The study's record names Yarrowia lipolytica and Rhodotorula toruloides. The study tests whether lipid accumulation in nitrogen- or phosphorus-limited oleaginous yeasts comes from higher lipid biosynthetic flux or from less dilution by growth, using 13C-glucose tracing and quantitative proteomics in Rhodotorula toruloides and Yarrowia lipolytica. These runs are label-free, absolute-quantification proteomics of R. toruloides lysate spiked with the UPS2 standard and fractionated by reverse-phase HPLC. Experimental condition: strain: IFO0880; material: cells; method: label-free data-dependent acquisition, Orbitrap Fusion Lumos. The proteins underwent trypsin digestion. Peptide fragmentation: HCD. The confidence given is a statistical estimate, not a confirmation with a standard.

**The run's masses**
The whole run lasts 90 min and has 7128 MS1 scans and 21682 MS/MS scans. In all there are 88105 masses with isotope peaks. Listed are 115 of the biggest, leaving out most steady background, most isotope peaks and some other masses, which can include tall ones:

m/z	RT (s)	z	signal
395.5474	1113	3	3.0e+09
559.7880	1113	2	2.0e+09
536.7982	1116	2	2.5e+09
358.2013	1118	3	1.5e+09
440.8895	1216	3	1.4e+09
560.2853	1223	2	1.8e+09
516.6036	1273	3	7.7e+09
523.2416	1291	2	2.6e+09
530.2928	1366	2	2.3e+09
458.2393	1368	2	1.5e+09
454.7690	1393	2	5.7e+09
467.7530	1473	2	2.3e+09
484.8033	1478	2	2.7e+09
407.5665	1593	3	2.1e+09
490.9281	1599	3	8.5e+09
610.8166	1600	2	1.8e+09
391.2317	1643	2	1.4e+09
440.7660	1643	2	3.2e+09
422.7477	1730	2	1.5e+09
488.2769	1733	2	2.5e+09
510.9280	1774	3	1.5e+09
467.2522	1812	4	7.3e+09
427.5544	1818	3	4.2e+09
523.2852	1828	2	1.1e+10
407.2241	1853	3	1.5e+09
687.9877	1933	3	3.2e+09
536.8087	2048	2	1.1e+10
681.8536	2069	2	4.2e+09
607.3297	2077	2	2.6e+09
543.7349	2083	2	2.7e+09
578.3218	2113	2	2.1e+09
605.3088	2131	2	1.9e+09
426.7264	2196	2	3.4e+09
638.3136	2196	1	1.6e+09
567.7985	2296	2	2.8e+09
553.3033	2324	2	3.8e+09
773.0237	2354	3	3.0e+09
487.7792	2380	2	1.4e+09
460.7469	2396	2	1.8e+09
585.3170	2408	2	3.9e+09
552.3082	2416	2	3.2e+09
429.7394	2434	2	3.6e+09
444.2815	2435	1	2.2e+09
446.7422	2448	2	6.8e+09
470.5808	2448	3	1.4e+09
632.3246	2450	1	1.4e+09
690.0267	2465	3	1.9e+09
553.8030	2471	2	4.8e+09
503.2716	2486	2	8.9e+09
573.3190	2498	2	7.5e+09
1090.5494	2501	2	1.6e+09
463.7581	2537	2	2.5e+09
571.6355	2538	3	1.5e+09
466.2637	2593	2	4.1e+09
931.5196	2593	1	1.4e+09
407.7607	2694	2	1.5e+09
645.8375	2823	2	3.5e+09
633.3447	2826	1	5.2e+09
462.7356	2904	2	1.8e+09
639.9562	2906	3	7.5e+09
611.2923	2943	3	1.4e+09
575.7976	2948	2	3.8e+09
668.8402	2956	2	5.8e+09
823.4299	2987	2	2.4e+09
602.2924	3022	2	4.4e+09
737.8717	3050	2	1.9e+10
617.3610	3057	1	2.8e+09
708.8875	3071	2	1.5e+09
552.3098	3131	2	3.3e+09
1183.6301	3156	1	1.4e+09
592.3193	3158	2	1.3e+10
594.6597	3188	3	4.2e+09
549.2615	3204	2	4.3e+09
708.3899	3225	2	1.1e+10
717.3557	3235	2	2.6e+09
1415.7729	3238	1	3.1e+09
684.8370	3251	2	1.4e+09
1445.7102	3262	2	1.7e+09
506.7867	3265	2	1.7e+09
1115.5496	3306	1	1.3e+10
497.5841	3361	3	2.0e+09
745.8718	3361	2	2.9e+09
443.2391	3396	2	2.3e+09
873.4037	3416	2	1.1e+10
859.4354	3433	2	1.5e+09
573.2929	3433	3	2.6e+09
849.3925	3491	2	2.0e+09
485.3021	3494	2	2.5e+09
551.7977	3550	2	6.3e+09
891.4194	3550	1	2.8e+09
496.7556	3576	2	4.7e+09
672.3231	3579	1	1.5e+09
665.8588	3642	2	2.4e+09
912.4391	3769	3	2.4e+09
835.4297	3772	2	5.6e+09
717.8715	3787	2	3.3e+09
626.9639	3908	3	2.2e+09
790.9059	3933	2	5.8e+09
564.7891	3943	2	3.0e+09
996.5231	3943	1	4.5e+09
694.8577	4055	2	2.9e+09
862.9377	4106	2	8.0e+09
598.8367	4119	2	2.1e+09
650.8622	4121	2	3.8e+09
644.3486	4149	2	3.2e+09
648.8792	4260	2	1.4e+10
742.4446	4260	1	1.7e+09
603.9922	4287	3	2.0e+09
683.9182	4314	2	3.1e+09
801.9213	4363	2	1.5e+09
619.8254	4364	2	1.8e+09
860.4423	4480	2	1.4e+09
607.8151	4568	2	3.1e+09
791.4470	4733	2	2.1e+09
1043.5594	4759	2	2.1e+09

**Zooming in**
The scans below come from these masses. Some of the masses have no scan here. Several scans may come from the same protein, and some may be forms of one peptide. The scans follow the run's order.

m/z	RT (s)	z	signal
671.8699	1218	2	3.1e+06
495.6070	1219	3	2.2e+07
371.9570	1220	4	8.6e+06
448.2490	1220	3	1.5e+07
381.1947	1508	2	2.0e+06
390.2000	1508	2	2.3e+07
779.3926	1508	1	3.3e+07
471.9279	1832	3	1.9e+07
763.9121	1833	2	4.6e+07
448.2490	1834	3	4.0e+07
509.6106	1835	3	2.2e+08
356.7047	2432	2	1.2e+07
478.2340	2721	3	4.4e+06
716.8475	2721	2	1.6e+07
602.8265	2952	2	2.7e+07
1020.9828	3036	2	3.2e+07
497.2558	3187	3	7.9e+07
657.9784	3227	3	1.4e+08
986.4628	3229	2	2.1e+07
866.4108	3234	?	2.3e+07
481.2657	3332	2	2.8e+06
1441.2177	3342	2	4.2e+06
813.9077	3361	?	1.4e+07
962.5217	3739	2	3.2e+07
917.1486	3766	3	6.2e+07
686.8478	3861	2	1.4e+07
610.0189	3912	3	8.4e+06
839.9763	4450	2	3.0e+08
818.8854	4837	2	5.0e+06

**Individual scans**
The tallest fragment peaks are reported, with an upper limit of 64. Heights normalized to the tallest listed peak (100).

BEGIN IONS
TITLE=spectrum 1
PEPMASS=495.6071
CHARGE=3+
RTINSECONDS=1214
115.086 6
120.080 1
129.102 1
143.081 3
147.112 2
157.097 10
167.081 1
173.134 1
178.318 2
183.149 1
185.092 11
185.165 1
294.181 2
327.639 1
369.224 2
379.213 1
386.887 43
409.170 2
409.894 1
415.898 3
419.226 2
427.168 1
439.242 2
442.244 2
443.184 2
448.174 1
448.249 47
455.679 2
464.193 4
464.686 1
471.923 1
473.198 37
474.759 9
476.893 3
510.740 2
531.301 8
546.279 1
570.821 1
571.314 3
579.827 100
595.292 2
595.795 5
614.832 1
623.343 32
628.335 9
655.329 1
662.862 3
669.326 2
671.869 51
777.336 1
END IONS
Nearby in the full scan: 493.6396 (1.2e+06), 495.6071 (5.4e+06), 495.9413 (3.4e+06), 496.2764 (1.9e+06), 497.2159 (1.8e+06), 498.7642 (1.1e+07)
Top candidate: AAPSPLAQSHRPPR
Est. probability: 99%
Runners-up: nothing close
Source protein: Eukaryotic translation initiation factor 2 subunit gamma (FGENESH: predicted gene_11.65, A0A061B552)
Fragment matches: y10++ at 579.827 | y12++ at 671.869 | y12+++ at 448.249 | y11++ at 623.343 | PS internal at 185.092 | PS-CO internal at 157.097 | y8++ at 474.759 | y9++ at 531.301 | a2 at 115.086 | y10-NH3++ at 571.314 | b2 at 143.081 | y12-H2O++ at 662.862 | y11+++ at 415.898 | y3 at 369.224 | y7++ at 439.242 | y10-H2O++ at 570.821 | y11-NH3++ at 614.832 | PS-H2O internal at 167.081

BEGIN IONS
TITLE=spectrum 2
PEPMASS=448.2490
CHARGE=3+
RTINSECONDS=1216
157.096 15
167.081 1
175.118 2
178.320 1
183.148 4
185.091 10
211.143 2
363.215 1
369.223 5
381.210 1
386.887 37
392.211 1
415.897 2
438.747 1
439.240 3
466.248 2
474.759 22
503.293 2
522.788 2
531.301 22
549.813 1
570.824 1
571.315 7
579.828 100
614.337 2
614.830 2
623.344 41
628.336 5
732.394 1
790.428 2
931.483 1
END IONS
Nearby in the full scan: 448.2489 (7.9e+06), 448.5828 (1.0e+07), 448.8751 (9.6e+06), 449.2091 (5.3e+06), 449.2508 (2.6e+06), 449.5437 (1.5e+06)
Against scan 1, this peptide measures about 142.07 Da lighter. The two peak together, so the shorter may have broken off the longer in the ion source. Recurring here: scan 1's y3, y7++, y8++, y9++, y10++, y11++ and y11+++.
Top candidate: PSPLAQSHRPPR
Est. probability: 99%
Runners-up: nothing close
Source protein: Eukaryotic translation initiation factor 2 subunit gamma (FGENESH: predicted gene_11.65, A0A061B552)
Fragment matches: y10++ at 579.828 | y11++ at 623.344 | y10+++ at 386.887 | y8++ at 474.759 | y9++ at 531.301 | a2 at 157.096 | b2 at 185.091 | y10-NH3++ at 571.315 | y3 at 369.223 | PL-CO internal at 183.148 | y7++ at 439.240 | y11-NH3++ at 614.830 | y11+++ at 415.897 | y8-NH3++ at 466.248 | y11-H2O++ at 614.337 | PL internal at 211.143 | y1 at 175.118 | y9-NH3++ at 522.788 | y10-H2O++ at 570.824 | y8-NH3 at 931.483 | y6-NH3 at 732.394 | b2-H2O at 167.081

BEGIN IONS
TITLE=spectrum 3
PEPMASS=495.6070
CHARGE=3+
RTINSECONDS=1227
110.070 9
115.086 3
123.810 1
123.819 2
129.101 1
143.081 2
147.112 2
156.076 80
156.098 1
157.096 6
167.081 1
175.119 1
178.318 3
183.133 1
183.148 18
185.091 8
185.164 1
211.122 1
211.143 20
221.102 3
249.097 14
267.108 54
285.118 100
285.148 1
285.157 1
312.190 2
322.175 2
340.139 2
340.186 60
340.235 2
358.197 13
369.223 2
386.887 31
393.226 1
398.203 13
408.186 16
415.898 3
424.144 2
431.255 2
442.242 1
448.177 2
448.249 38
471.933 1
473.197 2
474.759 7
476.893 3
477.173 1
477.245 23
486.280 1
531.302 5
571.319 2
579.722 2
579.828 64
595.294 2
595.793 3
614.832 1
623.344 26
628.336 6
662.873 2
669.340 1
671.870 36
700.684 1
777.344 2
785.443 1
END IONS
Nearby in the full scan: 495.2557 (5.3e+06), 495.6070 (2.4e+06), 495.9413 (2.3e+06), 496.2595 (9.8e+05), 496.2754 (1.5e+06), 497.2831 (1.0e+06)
The same precursor as scan 1 and at about the same time. The peaks in common include scan 1's y3, y8++, y9++, y10++, y11++, y11+++, y12++ and y12+++.
Top candidate: AAPSPLAQSHRPPR
Est. probability: 99%
Runners-up: nothing close
Source protein: Eukaryotic translation initiation factor 2 subunit gamma (FGENESH: predicted gene_11.65, A0A061B552)
Fragment matches: y10++ at 579.828 | y12+++ at 448.249 | y12++ at 671.870 | y11++ at 623.344 | Imm-H at 110.070 | y8++ at 474.759 | y9++ at 531.302 | a2 at 115.086 | y11+++ at 415.898 | y10-NH3++ at 571.319 | b2 at 143.081 | y3 at 369.223 | y11-NH3++ at 614.832 | y1 at 175.119

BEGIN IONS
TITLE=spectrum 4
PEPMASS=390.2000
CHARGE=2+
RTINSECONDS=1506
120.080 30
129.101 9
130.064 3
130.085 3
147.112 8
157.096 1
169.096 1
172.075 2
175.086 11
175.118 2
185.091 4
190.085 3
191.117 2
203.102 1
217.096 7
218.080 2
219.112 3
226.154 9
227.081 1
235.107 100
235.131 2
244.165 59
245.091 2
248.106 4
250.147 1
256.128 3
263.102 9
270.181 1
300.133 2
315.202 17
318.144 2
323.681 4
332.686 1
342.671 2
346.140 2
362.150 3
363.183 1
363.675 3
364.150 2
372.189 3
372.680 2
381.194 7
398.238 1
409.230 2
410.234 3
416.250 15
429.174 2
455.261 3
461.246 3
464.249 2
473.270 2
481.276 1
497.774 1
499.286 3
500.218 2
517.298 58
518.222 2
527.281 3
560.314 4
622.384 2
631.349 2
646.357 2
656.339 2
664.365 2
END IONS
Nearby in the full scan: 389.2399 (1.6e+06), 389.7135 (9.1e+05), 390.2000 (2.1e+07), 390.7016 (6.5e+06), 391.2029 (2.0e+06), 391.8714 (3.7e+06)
Top candidate: DFTTAPK
Est. probability: 99%
Runners-up: nothing close
Source protein: Eukaryotic translation initiation factor 2 subunit gamma (FGENESH: predicted gene_11.65, A0A061B552)
Fragment matches: a2 at 235.107 | y2 at 244.165 | y5 at 517.298 | Imm-F at 120.080 | y3 at 315.202 | y4 at 416.250 | b2 at 263.102 | y1-H2O at 129.101 | y2-H2O at 226.154 | y1 at 147.112 | prec-H2O++ at 381.194 | TT-H2O internal at 185.091 | y6-H2O++ at 323.681 | y5-H2O at 499.286 | y1-NH3 at 130.085 | b2-H2O at 245.091 | y6 at 664.365 | b3-H2O at 346.140 | b5-H2O at 518.222 | y6-H2O at 646.357 | b3 at 364.150 | AP internal at 169.096 | y5-H2O++ at 250.147 | y6++ at 332.686 | y4-H2O at 398.238 | TT internal at 203.102

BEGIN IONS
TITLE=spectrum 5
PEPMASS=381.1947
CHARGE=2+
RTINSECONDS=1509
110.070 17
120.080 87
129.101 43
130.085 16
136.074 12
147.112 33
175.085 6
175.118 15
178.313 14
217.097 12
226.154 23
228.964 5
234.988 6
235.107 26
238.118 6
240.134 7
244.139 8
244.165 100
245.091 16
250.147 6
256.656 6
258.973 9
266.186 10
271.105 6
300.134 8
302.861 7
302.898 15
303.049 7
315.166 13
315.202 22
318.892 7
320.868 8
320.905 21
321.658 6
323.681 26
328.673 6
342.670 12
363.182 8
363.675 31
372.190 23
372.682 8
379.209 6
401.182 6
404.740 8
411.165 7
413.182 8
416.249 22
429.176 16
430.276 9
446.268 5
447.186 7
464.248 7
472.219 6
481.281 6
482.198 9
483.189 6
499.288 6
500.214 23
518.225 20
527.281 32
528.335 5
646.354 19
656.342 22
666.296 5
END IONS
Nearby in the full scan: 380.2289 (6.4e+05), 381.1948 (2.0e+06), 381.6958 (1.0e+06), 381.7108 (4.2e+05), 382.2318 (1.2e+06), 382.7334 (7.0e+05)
Against scan 4, the neutral mass is about 18.01 Da lighter. Shared peaks include scan 4's y1, y2, y3 and y4. Moved by the same mass, divided by the ion's charge: scan 4's y5 to 499.288, y6 to 646.354, y6++ to 323.681.
Top candidate: DFT(-18.01)TAPK
Est. probability: 80%
Runners-up: D(-18.01)FTTAPK (10%)
The doubt is over which residue is modified.
Source protein: Eukaryotic translation initiation factor 2 subunit gamma (FGENESH: predicted gene_11.65, A0A061B552)
Fragment matches under the best match: y2 at 244.165 | Imm-F at 120.080 | y1-H2O at 129.101 | y1 at 147.112 | a2 at 235.107 | y6++ at 323.681 | prec-H2O++ at 372.190 | b5-H2O at 500.214 | y2-H2O at 226.154 | y4 at 416.249 | y3 at 315.202 | b5 at 518.225 | y6 at 646.354 | b2-H2O at 245.091 | b4-H2O at 429.176 | y1-NH3 at 130.085 | y6-NH3++ at 315.166 | prec-NH3++ at 372.682 | b4 at 447.186 | y5 at 499.288 | y5-H2O at 481.281 | y5++ at 250.147

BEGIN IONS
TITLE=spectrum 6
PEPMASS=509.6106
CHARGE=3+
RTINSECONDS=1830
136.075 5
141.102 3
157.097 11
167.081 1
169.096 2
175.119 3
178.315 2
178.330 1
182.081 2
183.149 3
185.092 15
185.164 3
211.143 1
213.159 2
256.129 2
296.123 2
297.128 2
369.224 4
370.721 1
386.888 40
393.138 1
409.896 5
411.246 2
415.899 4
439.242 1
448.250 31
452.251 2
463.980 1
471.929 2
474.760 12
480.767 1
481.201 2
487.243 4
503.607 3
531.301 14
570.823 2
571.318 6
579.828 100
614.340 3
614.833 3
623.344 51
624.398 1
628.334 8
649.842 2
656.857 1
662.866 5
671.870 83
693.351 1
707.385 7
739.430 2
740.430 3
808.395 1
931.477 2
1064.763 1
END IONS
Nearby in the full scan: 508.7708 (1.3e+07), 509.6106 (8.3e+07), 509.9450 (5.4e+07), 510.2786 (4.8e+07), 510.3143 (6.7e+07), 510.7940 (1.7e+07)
Compared with scan 1, this peptide measures about 42.01 Da heavier. The peaks in common include scan 1's y7++, y8++, y9++, y10++, y11++, y11+++, y12++ and y12+++. Shifted by that mass: that scan's b2 to 185.092.
Top candidate: (+42.01)-AAPSPLAQSHRPPR
Est. probability: 99%
Runners-up: nothing close
Source protein: Eukaryotic translation initiation factor 2 subunit gamma (FGENESH: predicted gene_11.65, A0A061B552)
Fragment matches: y10++ at 579.828 | y12++ at 671.870 | y11++ at 623.344 | y12+++ at 448.250 | b2 at 185.092 | y9++ at 531.301 | y8++ at 474.760 | a2 at 157.097 | b12++ at 628.334 | y13++ at 707.385 | y10-NH3++ at 571.318 | y12-H2O++ at 662.866 | y11+++ at 415.899 | y3 at 369.224 | prec-H2O+++ at 503.607 | y1 at 175.119 | y11-NH3++ at 614.833 | PL-CO internal at 183.149 | AP-CO internal at 141.102 | y11-H2O++ at 614.340 | y13+++ at 471.929 | AP internal at 169.096 | y10-H2O++ at 570.823 | APS internal at 256.129 | y8-NH3 at 931.477 | b2-H2O at 167.081 | y7++ at 439.242 | PL internal at 211.143

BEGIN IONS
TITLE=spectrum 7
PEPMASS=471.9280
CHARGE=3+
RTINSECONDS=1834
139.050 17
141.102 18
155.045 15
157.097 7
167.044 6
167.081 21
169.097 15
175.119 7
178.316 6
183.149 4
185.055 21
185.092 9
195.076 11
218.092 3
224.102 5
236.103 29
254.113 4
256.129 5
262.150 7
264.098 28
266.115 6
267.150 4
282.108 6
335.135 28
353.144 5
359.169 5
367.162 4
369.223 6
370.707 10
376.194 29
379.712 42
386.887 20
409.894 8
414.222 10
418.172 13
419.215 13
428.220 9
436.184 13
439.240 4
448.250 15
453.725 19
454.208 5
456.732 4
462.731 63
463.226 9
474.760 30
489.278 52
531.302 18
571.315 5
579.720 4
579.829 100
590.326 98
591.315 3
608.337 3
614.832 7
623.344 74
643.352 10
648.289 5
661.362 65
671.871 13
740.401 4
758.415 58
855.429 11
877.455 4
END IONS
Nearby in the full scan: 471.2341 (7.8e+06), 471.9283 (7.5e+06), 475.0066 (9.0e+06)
Relative to scan 2, this peptide measures about 71.04 Da heavier. The peaks in common include that scan's y1, y3, y7++, y8++, y9++, y10++, y10+++ and y11++. Shifted by that mass: scan 2's b2 to 256.129 (b3 here).
Top candidate: APSPLAQSHRPPR
Est. probability: 99%
Runners-up: nothing close
Source protein: Eukaryotic translation initiation factor 2 subunit gamma (FGENESH: predicted gene_11.65, A0A061B552)
Fragment matches: y10++ at 579.829 | y11++ at 623.344 | y8++ at 474.760 | y10+++ at 386.887 | y9++ at 531.302 | a2 at 141.102 | b2 at 169.097 | b5-H2O at 448.250 | y12++ at 671.871 | y1 at 175.119 | y11-NH3++ at 614.832 | y3 at 369.223 | y10-NH3++ at 571.315 | b3 at 256.129 | y7++ at 439.240

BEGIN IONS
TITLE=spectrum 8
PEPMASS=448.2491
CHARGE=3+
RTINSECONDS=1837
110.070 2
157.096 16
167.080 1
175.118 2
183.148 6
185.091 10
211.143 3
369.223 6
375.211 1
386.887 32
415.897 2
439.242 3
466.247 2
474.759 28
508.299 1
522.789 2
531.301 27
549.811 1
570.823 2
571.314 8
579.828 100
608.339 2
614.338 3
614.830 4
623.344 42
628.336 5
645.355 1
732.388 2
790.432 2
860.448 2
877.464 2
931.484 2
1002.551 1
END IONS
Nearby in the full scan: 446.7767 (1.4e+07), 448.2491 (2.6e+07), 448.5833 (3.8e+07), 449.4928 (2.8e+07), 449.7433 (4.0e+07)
Same precursor as scan 2, but 10 min later. Shared peaks include scan 2's y3, y7++, y8++, y9++, y10++, y10+++, y11++ and y11+++.
Top candidate: PSPLAQSHRPPR
Est. probability: 99%
Runners-up: nothing close
Source protein: Eukaryotic translation initiation factor 2 subunit gamma (FGENESH: predicted gene_11.65, A0A061B552)
Fragment matches: y10++ at 579.828 | y11++ at 623.344 | y10+++ at 386.887 | y8++ at 474.759 | y9++ at 531.301 | a2 at 157.096 | b2 at 185.091 | y10-NH3++ at 571.314 | y3 at 369.223 | PL-CO internal at 183.148 | y11-NH3++ at 614.830 | y7++ at 439.242 | PL internal at 211.143 | y11-H2O++ at 614.338 | y11+++ at 415.897 | y8-NH3++ at 466.247 | y1 at 175.118 | y9-NH3++ at 522.789 | y10-H2O++ at 570.823 | y6-NH3 at 732.388 | Imm-H at 110.070 | y7-NH3 at 860.448 | y8-NH3 at 931.484 | b2-H2O at 167.080 | y5-NH3 at 645.355 | y6++ at 375.211 | y4-NH3 at 508.299

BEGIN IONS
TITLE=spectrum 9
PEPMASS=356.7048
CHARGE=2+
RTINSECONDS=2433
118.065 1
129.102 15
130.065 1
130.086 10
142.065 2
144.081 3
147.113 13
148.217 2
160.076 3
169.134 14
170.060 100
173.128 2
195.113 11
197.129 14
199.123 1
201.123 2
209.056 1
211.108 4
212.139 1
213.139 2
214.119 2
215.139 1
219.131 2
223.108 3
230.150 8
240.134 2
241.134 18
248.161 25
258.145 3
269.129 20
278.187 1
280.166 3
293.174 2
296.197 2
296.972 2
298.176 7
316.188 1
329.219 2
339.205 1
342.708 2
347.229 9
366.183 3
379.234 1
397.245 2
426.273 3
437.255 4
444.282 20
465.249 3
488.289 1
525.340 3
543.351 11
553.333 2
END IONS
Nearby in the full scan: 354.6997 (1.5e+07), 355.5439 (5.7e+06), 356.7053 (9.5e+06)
Top candidate: not identified

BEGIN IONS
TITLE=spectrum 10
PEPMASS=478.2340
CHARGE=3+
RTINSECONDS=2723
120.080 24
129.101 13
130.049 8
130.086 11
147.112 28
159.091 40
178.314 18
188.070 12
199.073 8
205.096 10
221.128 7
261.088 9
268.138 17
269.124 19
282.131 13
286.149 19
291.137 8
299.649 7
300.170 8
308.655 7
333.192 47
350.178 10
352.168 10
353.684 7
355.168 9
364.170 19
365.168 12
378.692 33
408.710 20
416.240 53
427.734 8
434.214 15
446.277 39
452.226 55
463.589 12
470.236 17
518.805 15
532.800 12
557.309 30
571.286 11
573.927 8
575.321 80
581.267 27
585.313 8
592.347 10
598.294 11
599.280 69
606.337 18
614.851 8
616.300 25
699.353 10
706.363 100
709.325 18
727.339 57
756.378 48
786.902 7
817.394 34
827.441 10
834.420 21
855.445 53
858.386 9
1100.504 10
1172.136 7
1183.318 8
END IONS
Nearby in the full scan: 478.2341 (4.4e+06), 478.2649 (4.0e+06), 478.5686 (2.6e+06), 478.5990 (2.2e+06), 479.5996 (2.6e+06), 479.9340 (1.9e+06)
Top candidate: ERPSEQMELWK
Est. probability: 99%
Runners-up: nothing close
Source protein: C3H1-type domain-containing protein (FGENESH: predicted gene_8.367, A0A0K3CN95)
Fragment matches: y5 at 706.363 | y4 at 575.321 | b5 at 599.280 | b6 at 727.339 | b4-H2O at 452.226 | y2 at 333.192 | Imm-W at 159.091 | y3 at 446.277 | y6-NH3 at 817.394 | y4-H2O at 557.309 | y1 at 147.112 | b5-H2O at 581.267 | y6 at 834.420 | y6-H2O++ at 408.710 | b6++ at 364.170 | b2 at 286.149 | b2-NH3 at 269.124 | b6-H2O at 709.325 | b4 at 470.236 | b2-H2O at 268.138 | y1-H2O at 129.101 | a5 at 571.286 | y1-NH3 at 130.086 | b9 at 1100.504 | b6-H2O++ at 355.168 | b7 at 858.386 | LW internal at 300.170 | b5-H2O++ at 291.137 | y5++ at 353.684

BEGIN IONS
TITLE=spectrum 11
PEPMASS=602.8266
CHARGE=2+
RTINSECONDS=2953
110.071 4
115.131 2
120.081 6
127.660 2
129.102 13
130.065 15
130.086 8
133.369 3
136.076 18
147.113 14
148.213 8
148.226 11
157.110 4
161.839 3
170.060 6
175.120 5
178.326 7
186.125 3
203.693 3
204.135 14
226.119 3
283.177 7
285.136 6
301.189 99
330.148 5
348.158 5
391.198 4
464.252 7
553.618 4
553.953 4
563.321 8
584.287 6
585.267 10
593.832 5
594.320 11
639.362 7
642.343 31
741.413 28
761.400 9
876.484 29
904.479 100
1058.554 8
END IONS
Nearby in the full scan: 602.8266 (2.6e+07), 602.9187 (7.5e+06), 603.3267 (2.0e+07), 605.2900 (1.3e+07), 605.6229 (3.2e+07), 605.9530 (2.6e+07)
Top candidate: RWLADVYPGK
Est. probability: 99%
Runners-up: nothing close
Source protein: Putative DNA 3'-phosphatase Tpp1 (FGENESH: predicted gene_8.69, A0A0K3CHG3)
Fragment matches: b7 at 904.479 | y3 at 301.189 | b5 at 642.343 | a7 at 876.484 | b6 at 741.413 | Imm-Y at 136.076 | y1 at 147.113 | y2 at 204.135 | y1-H2O at 129.102 | prec-NH3++ at 594.320 | b9 at 1058.554 | y5 at 563.321 | y1-NH3 at 130.086 | y4 at 464.252 | y3-H2O at 283.177 | prec-H2O++ at 593.832 | y2-H2O at 186.125

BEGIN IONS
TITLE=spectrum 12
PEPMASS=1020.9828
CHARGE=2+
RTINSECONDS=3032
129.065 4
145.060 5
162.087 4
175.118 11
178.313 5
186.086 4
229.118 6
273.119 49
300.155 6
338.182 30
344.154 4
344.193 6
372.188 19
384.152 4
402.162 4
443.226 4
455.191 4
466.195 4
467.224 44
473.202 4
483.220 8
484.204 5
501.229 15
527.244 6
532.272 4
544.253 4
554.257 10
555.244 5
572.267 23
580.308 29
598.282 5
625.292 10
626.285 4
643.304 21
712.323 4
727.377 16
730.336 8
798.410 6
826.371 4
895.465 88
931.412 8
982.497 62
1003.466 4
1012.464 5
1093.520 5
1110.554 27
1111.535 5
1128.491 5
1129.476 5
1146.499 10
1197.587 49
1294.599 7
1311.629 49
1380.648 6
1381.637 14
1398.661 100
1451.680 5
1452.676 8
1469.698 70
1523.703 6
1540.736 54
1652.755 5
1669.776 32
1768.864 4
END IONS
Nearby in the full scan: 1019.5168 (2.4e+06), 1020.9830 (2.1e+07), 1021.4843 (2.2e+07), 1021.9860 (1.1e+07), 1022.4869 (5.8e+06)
Top candidate: SGQVEAASNSQSPAFIEYR
Est. probability: 99%
Runners-up: nothing close
Source protein: Cyclin-like protein (AAT19DRAFT_15627, A0A2T0A7S4)
Fragment matches: y12 at 1398.661 | y7 at 895.465 | y13 at 1469.698 | y8 at 982.497 | y14 at 1540.736 | y11 at 1311.629 | y10 at 1197.587 | b3 at 273.119 | y3 at 467.224 | y15 at 1669.776 | y2 at 338.182 | y4 at 580.308 | y9 at 1110.554 | b6 at 572.267 | b7 at 643.304 | b4 at 372.188 | y5 at 727.377 | b5 at 501.229 | y12-NH3 at 1381.637 | y1 at 175.118 | b6-H2O at 554.257 | b12 at 1146.499 | b7-H2O at 625.292 | y13-NH3 at 1452.676 | b8 at 730.336 | b10 at 931.412 | b5-H2O at 483.220 | y11-NH3 at 1294.599 | VEA internal at 300.155 | a4 at 344.193 | y14-NH3 at 1523.703 | VE internal at 229.118 | y12-H2O at 1380.648 | y6 at 798.410 | b2 at 145.060 | b5-NH3 at 484.204 | b12-NH3 at 1129.476 | y13-H2O at 1451.680 | y15-NH3 at 1652.755 | y9-NH3 at 1093.520 | prec-NH3++ at 1012.464 | b12-H2O at 1128.491 | b6-NH3 at 555.244 | b8-H2O at 712.323 | b9-H2O at 826.371 | GQ internal at 186.086 | AASN internal at 344.154

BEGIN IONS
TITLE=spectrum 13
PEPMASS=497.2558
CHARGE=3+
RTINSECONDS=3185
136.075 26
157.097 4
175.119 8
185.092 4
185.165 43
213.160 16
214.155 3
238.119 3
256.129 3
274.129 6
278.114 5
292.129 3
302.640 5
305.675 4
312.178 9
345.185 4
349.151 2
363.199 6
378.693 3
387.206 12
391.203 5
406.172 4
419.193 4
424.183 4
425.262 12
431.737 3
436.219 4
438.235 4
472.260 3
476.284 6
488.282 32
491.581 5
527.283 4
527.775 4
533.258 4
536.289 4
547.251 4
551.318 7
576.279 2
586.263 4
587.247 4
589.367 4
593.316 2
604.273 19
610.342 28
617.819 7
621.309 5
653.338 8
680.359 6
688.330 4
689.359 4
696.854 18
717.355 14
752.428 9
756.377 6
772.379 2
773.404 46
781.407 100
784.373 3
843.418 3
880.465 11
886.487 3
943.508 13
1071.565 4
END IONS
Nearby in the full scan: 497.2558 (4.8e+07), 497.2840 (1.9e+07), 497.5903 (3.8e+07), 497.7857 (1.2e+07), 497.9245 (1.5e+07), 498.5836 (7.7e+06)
Top candidate: PSAYQGIYNALHR
Est. probability: 99%
Runners-up: nothing close
Source protein: BY PROTMAP: gi|472582936|gb|EMS20598.1| aldo-keto reductase [Rhodosporidium toruloides NP11] gi|647396731|emb|CDR39204.1| RHTO0S04e02784g1_1 [Rhodosporidium toruloides] (FGENESH: predicted gene_9.244, A0A0K3CK25)
Fragment matches: y6 at 773.404 | y5 at 610.342 | Imm-Y at 136.075 | b6 at 604.273 | y12++ at 696.854 | b7 at 717.355 | y8 at 943.508 | y6++ at 387.206 | y3 at 425.262 | y2 at 312.178 | y11++ at 653.338 | y1 at 175.119 | y10++ at 617.819 | y6-NH3 at 756.377 | prec-NH3+++ at 491.581 | YN internal at 278.114 | b5 at 547.251 | b6-H2O at 586.263 | a7 at 689.359 | b4 at 419.193 | y9++ at 536.289 | y9 at 1071.565 | a2 at 157.097 | b6-NH3 at 587.247 | b2 at 185.092 | y9-NH3++ at 527.775 | y5++ at 305.675 | y7 at 886.487 | YQ internal at 292.129 | y6-NH3++ at 378.693 | b3 at 256.129 | y8++ at 472.260 | b3-H2O at 238.119 | a6 at 576.279 | YQG internal at 349.151 | y5-NH3 at 593.316

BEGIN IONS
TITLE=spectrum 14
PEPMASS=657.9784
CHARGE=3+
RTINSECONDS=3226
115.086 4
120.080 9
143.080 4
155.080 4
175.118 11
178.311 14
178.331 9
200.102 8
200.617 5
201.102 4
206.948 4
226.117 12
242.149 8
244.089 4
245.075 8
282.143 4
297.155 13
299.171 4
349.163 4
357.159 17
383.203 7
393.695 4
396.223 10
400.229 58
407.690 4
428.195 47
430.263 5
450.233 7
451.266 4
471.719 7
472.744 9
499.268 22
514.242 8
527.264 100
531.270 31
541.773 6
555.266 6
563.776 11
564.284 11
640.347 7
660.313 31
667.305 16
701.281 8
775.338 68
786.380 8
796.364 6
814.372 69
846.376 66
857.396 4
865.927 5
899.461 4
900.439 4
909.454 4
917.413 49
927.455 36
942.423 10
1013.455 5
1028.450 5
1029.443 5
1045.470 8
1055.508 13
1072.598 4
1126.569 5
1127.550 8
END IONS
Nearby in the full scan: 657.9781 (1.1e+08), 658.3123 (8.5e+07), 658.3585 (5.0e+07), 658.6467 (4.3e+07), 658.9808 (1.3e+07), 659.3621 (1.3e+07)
Top candidate: ISEHEAFLQAADEMPQR
Est. probability: 99%
Runners-up: nothing close
Source protein: RNase III domain-containing protein (AAT19DRAFT_12885, A0A2T0ACZ2)
Fragment matches: b7 at 814.372 | y6 at 775.338 | y7 at 846.376 | y3 at 400.229 | y8 at 917.413 | b8 at 927.455 | y4 at 531.270 | y5 at 660.313 | MPQ internal at 357.159 | b6 at 667.305 | b9 at 1055.508 | PQ internal at 226.117 | y1 at 175.118 | b10++ at 563.776 | Imm-F at 120.080 | a7 at 786.380 | y9 at 1045.470 | DE internal at 245.075 | y4-NH3 at 514.242 | LQ internal at 242.149 | QA internal at 200.102 | y3-NH3 at 383.203 | b7-H2O at 796.364 | b10-NH3++ at 555.266 | y3++ at 200.617 | y9-NH3 at 1028.450 | a8 at 899.461 | AA internal at 143.080 | b7++ at 407.690 | AA-CO internal at 115.086

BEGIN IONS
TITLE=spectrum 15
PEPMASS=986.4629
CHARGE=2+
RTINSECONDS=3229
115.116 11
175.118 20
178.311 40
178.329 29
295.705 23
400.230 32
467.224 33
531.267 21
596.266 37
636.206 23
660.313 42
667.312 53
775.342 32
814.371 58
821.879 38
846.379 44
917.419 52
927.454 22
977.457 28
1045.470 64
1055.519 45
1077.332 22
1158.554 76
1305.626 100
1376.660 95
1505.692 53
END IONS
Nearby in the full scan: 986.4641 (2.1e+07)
Same neutral mass as scan 14, at another charge and at about the same time. Recurring here: scan 14's y1, y3, y4, y5, y6, y7, y8 and y9.
Top candidate: ISEHEAFLQAADEMPQR
Est. probability: 99%
Runners-up: nothing close
Source protein: RNase III domain-containing protein (AAT19DRAFT_12885, A0A2T0ACZ2)
Fragment matches: y11 at 1305.626 | y12 at 1376.660 | y10 at 1158.554 | y9 at 1045.470 | b7 at 814.371 | b6 at 667.312 | y13 at 1505.692 | y8 at 917.419 | b9 at 1055.519 | y7 at 846.379 | y5 at 660.313 | y14++ at 821.879 | b5 at 596.266 | b4 at 467.224 | y6 at 775.342 | y3 at 400.230 | prec-H2O++ at 977.457 | b8 at 927.454 | y4 at 531.267 | y1 at 175.118

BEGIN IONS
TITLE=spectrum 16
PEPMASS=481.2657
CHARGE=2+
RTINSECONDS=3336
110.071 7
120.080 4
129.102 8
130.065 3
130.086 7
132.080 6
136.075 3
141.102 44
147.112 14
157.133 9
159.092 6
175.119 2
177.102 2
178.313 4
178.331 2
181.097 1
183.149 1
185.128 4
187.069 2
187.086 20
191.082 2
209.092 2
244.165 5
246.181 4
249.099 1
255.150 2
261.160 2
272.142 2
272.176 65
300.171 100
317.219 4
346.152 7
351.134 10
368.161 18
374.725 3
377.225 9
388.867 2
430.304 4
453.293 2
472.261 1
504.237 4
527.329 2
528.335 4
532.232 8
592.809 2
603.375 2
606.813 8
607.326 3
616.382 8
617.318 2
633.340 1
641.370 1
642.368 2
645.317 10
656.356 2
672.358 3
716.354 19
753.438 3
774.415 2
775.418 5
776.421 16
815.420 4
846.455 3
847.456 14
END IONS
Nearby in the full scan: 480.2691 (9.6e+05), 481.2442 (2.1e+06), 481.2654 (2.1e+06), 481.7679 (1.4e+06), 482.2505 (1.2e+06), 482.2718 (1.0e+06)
Top candidate: (-17.03)-QPHWLAVK
Est. probability: 99%
Runners-up: nothing close
Source protein: Cyclin-like protein (AAT19DRAFT_15627, A0A2T0A7S4)
Fragment matches: b6 at 716.354 | y1 at 147.112 | b5 at 645.317 | y6++ at 377.225 | y5 at 616.382 | b4 at 532.232 | y1-H2O at 129.102 | y1-NH3 at 130.086 | Imm-H at 110.071 | b3 at 346.152 | Imm-W at 159.092 | b7 at 815.420 | y2 at 246.181 | y4 at 430.304 | a4 at 504.237 | y3 at 317.219 | y6 at 753.438 | b2-H2O at 191.082 | b2 at 209.092 | a5 at 617.318 | prec-H2O++ at 472.261 | a2 at 181.097

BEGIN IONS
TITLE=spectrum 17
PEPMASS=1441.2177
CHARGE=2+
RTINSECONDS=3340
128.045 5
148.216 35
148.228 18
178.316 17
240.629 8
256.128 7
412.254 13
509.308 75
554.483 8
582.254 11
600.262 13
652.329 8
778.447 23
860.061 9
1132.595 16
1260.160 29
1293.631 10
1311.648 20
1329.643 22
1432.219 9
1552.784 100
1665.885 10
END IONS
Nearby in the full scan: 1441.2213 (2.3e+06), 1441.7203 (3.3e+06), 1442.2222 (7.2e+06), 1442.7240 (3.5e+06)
Top candidate: ASLGRYQPC(+125.05)DLPAFPPFGWFLAFR
Est. probability: 60%
Runners-up: nothing close
Source protein: Cell wall surface anchored protein (AAT19DRAFT_11306, A0A2S9ZXT8), if the peptide is right
Fragment matches: y13 at 1552.784 | b11 at 1329.643 | y14 at 1665.885 | prec-H2O++ at 1432.219

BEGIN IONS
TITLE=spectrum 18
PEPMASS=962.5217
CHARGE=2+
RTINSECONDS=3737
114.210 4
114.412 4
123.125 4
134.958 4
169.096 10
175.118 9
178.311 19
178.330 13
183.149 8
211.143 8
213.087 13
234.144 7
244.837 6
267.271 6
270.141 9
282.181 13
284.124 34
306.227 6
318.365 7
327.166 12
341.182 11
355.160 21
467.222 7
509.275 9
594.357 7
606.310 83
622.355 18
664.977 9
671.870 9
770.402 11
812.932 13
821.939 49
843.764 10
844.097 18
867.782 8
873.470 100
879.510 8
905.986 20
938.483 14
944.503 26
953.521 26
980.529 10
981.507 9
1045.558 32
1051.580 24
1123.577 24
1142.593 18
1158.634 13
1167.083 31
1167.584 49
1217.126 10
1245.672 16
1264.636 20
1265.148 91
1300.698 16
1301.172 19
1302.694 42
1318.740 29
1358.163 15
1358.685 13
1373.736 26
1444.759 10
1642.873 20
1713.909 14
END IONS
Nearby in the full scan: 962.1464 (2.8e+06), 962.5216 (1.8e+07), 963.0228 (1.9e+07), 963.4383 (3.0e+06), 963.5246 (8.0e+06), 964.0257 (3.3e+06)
Top candidate: LPAPTAAGSLTAPGLPSTSSK
Est. probability: 99%
Runners-up: nothing close
Source protein: Putative DNA 3'-phosphatase Tpp1 (FGENESH: predicted gene_8.69, A0A0K3CHG3)
Fragment matches: y9 at 873.470 | y6 at 606.310 | y18++ at 821.939 | y14 at 1302.694 | y11 at 1045.558 | b15 at 1318.740 | y15 at 1373.736 | y10 at 944.503 | prec-H2O++ at 953.521 | b12 at 1051.580 | y18 at 1642.873 | y20++ at 905.986 | b7 at 622.355 | y13 at 1245.672 | y19 at 1713.909 | b3 at 282.181 | y18-H2O++ at 812.932 | y12 at 1158.634 | TAPG internal at 327.166 | APTA internal at 341.182 | y16 at 1444.759 | PA internal at 169.096 | b11 at 980.529 | PAPTAA internal at 509.275 | a2 at 183.149 | b2 at 211.143 | b10 at 879.510 | y2 at 234.144

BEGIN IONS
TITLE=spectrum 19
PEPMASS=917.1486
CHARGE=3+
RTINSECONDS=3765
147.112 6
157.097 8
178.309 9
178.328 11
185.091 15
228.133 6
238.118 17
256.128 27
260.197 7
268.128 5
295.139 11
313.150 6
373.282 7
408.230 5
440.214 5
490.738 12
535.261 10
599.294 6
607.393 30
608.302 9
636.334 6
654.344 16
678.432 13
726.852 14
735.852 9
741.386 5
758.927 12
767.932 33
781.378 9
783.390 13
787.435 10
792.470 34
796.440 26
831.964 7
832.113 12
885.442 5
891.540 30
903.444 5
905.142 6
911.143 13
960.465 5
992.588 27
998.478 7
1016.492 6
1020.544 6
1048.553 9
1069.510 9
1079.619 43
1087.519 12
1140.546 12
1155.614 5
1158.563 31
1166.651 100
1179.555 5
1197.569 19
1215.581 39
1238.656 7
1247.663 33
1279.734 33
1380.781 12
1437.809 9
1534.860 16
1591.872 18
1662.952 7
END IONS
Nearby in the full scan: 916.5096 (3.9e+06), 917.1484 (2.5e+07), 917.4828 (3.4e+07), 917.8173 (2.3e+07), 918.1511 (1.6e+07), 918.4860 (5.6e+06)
Top candidate: SPAPSTLSSSTAAGPGTLSSTVNAPHLLK
Est. probability: 98%
Runners-up: nothing close
Source protein: Uncharacterized protein (FGENESH: predicted gene_6.184, A0A0K3CJQ6)
Fragment matches: y11 at 1166.651 | y10 at 1079.619 | b14 at 1215.581 | y7 at 792.470 | y26++ at 1247.663 | y15++ at 767.932 | y12 at 1279.734 | b13 at 1158.563 | y5 at 607.393 | y8 at 891.540 | y9 at 992.588 | b3 at 256.128 | y16++ at 796.440 | b14-H2O at 1197.569 | y16 at 1591.872 | b3-H2O at 238.118 | b7 at 654.344 | y15 at 1534.860 | b2 at 185.091 | y6 at 678.432 | prec-H2O+++ at 911.143 | y15-H2O++ at 758.927 | y26+++ at 832.113 | b12 at 1087.519 | y13 at 1380.781 | b13-H2O at 1140.546 | y16-H2O++ at 787.435 | y22++ at 1048.553 | b12-H2O at 1069.510 | y14 at 1437.809 | a2 at 157.097 | b11-H2O at 998.478 | y3 at 373.282 | y17++ at 831.964 | y2 at 260.197 | y26-H2O++ at 1238.656 | y1 at 147.112 | b11 at 1016.492 | b7-H2O at 636.334 | GPGT internal at 313.150 | a3 at 228.133 | y24++ at 1155.614 | b8 at 741.386 | b5 at 440.214

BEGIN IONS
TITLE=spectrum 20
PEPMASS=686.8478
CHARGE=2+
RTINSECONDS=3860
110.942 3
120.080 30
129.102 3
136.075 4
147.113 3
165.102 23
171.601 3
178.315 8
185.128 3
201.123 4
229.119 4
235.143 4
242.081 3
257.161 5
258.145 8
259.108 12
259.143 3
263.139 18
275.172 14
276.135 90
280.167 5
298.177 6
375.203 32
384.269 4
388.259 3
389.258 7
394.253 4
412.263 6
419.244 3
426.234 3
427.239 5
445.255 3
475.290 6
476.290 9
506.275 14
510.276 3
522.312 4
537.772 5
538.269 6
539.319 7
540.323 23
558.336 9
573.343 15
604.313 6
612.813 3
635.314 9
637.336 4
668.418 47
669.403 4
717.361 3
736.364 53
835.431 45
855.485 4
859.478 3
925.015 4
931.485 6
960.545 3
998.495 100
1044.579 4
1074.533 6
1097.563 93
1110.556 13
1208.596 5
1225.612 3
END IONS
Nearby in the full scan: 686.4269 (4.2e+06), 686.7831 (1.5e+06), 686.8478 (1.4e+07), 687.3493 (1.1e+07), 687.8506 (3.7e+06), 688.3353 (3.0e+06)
Top candidate: FQVYVTESRPF
Est. probability: 99%
Runners-up: nothing close
Source protein: Translation initiation factor eIF2B subunit alpha (FGENESH: predicted gene_7.448, A0A0K3CHT7)
Fragment matches: y8 at 998.495 | y9 at 1097.563 | b2 at 276.135 | y6 at 736.364 | y7 at 835.431 | b3 at 375.203 | Imm-F at 120.080 | y2 at 263.139 | y4 at 506.275 | b9 at 1110.556 | b2-NH3 at 259.108 | y5 at 635.314 | b10++ at 604.313 | b4 at 538.269 | y10-NH3 at 1208.596 | VT internal at 201.123 | Imm-Y at 136.075 | b5 at 637.336 | y10 at 1225.612 | y3 at 419.244

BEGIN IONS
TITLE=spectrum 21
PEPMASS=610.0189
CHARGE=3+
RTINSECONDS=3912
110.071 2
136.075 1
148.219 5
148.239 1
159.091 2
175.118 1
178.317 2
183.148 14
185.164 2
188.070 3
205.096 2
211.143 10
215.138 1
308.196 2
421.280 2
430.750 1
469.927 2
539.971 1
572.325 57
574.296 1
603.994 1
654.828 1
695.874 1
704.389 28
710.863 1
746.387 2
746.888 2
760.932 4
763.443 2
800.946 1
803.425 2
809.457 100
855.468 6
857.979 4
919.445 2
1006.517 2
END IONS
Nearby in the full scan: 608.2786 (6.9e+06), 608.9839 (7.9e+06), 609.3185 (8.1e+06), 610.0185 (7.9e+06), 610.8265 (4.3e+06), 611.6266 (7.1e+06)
Top candidate: LPPLPAIRDPALAEQAR
Est. probability: 90%
Runners-up: nothing close
Source protein: RNase III domain-containing protein (AAT19DRAFT_12885, A0A2T0ACZ2)
Fragment matches: y15++ at 809.457 | y16+++ at 572.325 | y13++ at 704.389 | a2 at 183.148 | b2 at 211.143 | y8 at 855.468 | y16++ at 857.979 | y14++ at 760.932 | b3 at 308.196 | b4 at 421.280 | y13-NH3++ at 695.874 | y1 at 175.118 | y15-NH3++ at 800.946 | y5 at 574.296 | y15+++ at 539.971

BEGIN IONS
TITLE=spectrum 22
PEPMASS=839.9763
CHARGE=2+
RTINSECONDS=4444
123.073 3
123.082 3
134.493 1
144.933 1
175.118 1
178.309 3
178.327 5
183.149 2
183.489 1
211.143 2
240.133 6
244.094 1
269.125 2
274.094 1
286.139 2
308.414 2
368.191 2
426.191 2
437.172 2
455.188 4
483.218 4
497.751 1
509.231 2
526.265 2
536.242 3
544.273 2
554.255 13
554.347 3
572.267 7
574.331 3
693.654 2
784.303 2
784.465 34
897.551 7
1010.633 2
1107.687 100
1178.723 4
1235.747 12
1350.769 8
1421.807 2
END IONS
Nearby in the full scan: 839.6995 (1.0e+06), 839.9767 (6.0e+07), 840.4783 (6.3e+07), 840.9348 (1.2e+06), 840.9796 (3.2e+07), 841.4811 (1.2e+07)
Top candidate: GTVADGAPIIPISAQLR
Est. probability: 99%
Runners-up: nothing close
Source protein: Eukaryotic translation initiation factor 2 subunit gamma (FGENESH: predicted gene_11.65, A0A061B552)
Fragment matches: y10 at 1107.687 | y7 at 784.465 | b7-H2O at 554.255 | y12 at 1235.747 | y13 at 1350.769 | y8 at 897.551 | b7 at 572.267 | b3-H2O at 240.133 | b6-H2O at 483.218 | y11 at 1178.723 | y5 at 574.331 | y10++ at 554.347 | PI internal at 211.143 | y14 at 1421.807 | a7 at 544.273 | y9 at 1010.633 | VAD internal at 286.139 | PI-CO internal at 183.149 | ADG internal at 244.094 | y1 at 175.118

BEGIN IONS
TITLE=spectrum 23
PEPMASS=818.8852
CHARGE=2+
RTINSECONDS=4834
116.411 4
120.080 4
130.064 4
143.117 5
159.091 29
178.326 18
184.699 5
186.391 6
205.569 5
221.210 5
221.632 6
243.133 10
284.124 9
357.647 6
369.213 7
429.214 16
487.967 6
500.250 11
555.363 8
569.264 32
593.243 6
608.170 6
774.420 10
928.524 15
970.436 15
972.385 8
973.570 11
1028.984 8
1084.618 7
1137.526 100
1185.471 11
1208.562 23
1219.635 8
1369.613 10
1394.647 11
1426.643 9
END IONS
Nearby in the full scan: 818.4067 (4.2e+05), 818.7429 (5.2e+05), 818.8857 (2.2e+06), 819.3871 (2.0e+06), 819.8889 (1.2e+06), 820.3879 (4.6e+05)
Top candidate: LEWAPSDWAFDATK
Est. probability: 60%
Runners-up: nothing close
Source protein: RNase III domain-containing protein (AAT19DRAFT_12885, A0A2T0ACZ2), if the peptide is right
Fragment matches: y10 at 1137.526 | y10++ at 569.264 | Imm-W at 159.091 | y11 at 1208.562 | b3 at 429.214 | y12 at 1394.647 | b4 at 500.250 | b2 at 243.133 | Imm-F at 120.080

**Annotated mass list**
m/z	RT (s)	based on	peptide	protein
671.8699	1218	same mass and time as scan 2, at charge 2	PSPLAQSHRPPR	Eukaryotic translation initiation factor 2 subunit gamma (A0A061B552)
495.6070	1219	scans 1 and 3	AAPSPLAQSHRPPR	Eukaryotic translation initiation factor 2 subunit gamma (A0A061B552)
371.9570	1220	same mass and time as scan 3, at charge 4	AAPSPLAQSHRPPR	Eukaryotic translation initiation factor 2 subunit gamma (A0A061B552)
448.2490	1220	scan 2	PSPLAQSHRPPR	Eukaryotic translation initiation factor 2 subunit gamma (A0A061B552)
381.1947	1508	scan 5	DFT(-18.01)TAPK (site uncertain)	Eukaryotic translation initiation factor 2 subunit gamma (A0A061B552)
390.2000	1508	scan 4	DFTTAPK	Eukaryotic translation initiation factor 2 subunit gamma (A0A061B552)
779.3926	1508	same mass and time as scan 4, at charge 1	DFTTAPK	Eukaryotic translation initiation factor 2 subunit gamma (A0A061B552)
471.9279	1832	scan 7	APSPLAQSHRPPR	Eukaryotic translation initiation factor 2 subunit gamma (A0A061B552)
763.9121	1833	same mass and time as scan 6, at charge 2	(+42.01)-AAPSPLAQSHRPPR	Eukaryotic translation initiation factor 2 subunit gamma (A0A061B552)
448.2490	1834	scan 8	PSPLAQSHRPPR	Eukaryotic translation initiation factor 2 subunit gamma (A0A061B552)
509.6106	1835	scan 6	(+42.01)-AAPSPLAQSHRPPR	Eukaryotic translation initiation factor 2 subunit gamma (A0A061B552)
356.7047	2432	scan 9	unknown	-
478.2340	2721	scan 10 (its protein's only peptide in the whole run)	ERPSEQMELWK	C3H1-type domain-containing protein (A0A0K3CN95) (rests on one peptide)
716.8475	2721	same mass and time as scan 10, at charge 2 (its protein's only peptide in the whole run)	ERPSEQMELWK	C3H1-type domain-containing protein (A0A0K3CN95) (rests on one peptide)
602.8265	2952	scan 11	RWLADVYPGK	Putative DNA 3'-phosphatase Tpp1 (A0A0K3CHG3)
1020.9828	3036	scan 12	SGQVEAASNSQSPAFIEYR	Cyclin-like protein (A0A2T0A7S4)
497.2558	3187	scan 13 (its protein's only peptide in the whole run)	PSAYQGIYNALHR	BY PROTMAP: gi|472582936|gb|EMS20598.1| aldo-keto reductase [Rhodosporidium toruloides NP11] gi|647396731|emb|CDR39204.1| RHTO0S04e02784g1_1 [Rhodosporidium toruloides] (A0A0K3CK25) (rests on one peptide)
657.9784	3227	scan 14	ISEHEAFLQAADEMPQR	RNase III domain-containing protein (A0A2T0ACZ2)
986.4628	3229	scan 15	ISEHEAFLQAADEMPQR	RNase III domain-containing protein (A0A2T0ACZ2)
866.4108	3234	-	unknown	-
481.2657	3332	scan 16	(-17.03)-QPHWLAVK	Cyclin-like protein (A0A2T0A7S4)
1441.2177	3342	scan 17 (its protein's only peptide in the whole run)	ASLGRYQPC(+125.05)DLPAFPPFGWFLAFR (uncertain)	Cell wall surface anchored protein (A0A2S9ZXT8), if the peptide is right (rests on one peptide)
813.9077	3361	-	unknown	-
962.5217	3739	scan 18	LPAPTAAGSLTAPGLPSTSSK	Putative DNA 3'-phosphatase Tpp1 (A0A0K3CHG3)
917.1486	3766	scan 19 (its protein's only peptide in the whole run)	SPAPSTLSSSTAAGPGTLSSTVNAPHLLK	Uncharacterized protein (A0A0K3CJQ6) (rests on one peptide)
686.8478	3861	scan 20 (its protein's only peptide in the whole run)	FQVYVTESRPF	Translation initiation factor eIF2B subunit alpha (A0A0K3CHT7) (rests on one peptide)
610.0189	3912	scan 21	LPPLPAIRDPALAEQAR	RNase III domain-containing protein (A0A2T0ACZ2)
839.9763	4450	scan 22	GTVADGAPIIPISAQLR	Eukaryotic translation initiation factor 2 subunit gamma (A0A061B552)
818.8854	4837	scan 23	LEWAPSDWAFDATK (uncertain)	RNase III domain-containing protein (A0A2T0ACZ2), if the peptide is right

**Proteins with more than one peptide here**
- Scans 1, 2, 3, 4, 5, 6, 7, 8 and 22: 5 peptides of Eukaryotic translation initiation factor 2 subunit gamma (FGENESH: predicted gene_11.65, A0A061B552). These scans cover residues 2-15, 247-263 and 283-289 of its 503 residues.
- Scans 11 and 18: 2 peptides of Putative DNA 3'-phosphatase Tpp1 (FGENESH: predicted gene_8.69, A0A0K3CHG3). These scans cover residues 39-59 and 508-517 of its 562 residues.
- Scans 12 and 16: 2 peptides of Cyclin-like protein (AAT19DRAFT_15627, A0A2T0A7S4). These scans cover residues 116-134 and 156-163 of its 325 residues.
- Scans 14, 15 and 21: 2 peptides of RNase III domain-containing protein (AAT19DRAFT_12885, A0A2T0ACZ2). These scans cover residues 35-51 and 195-211 of its 360 residues. Scan 23 may belong here too.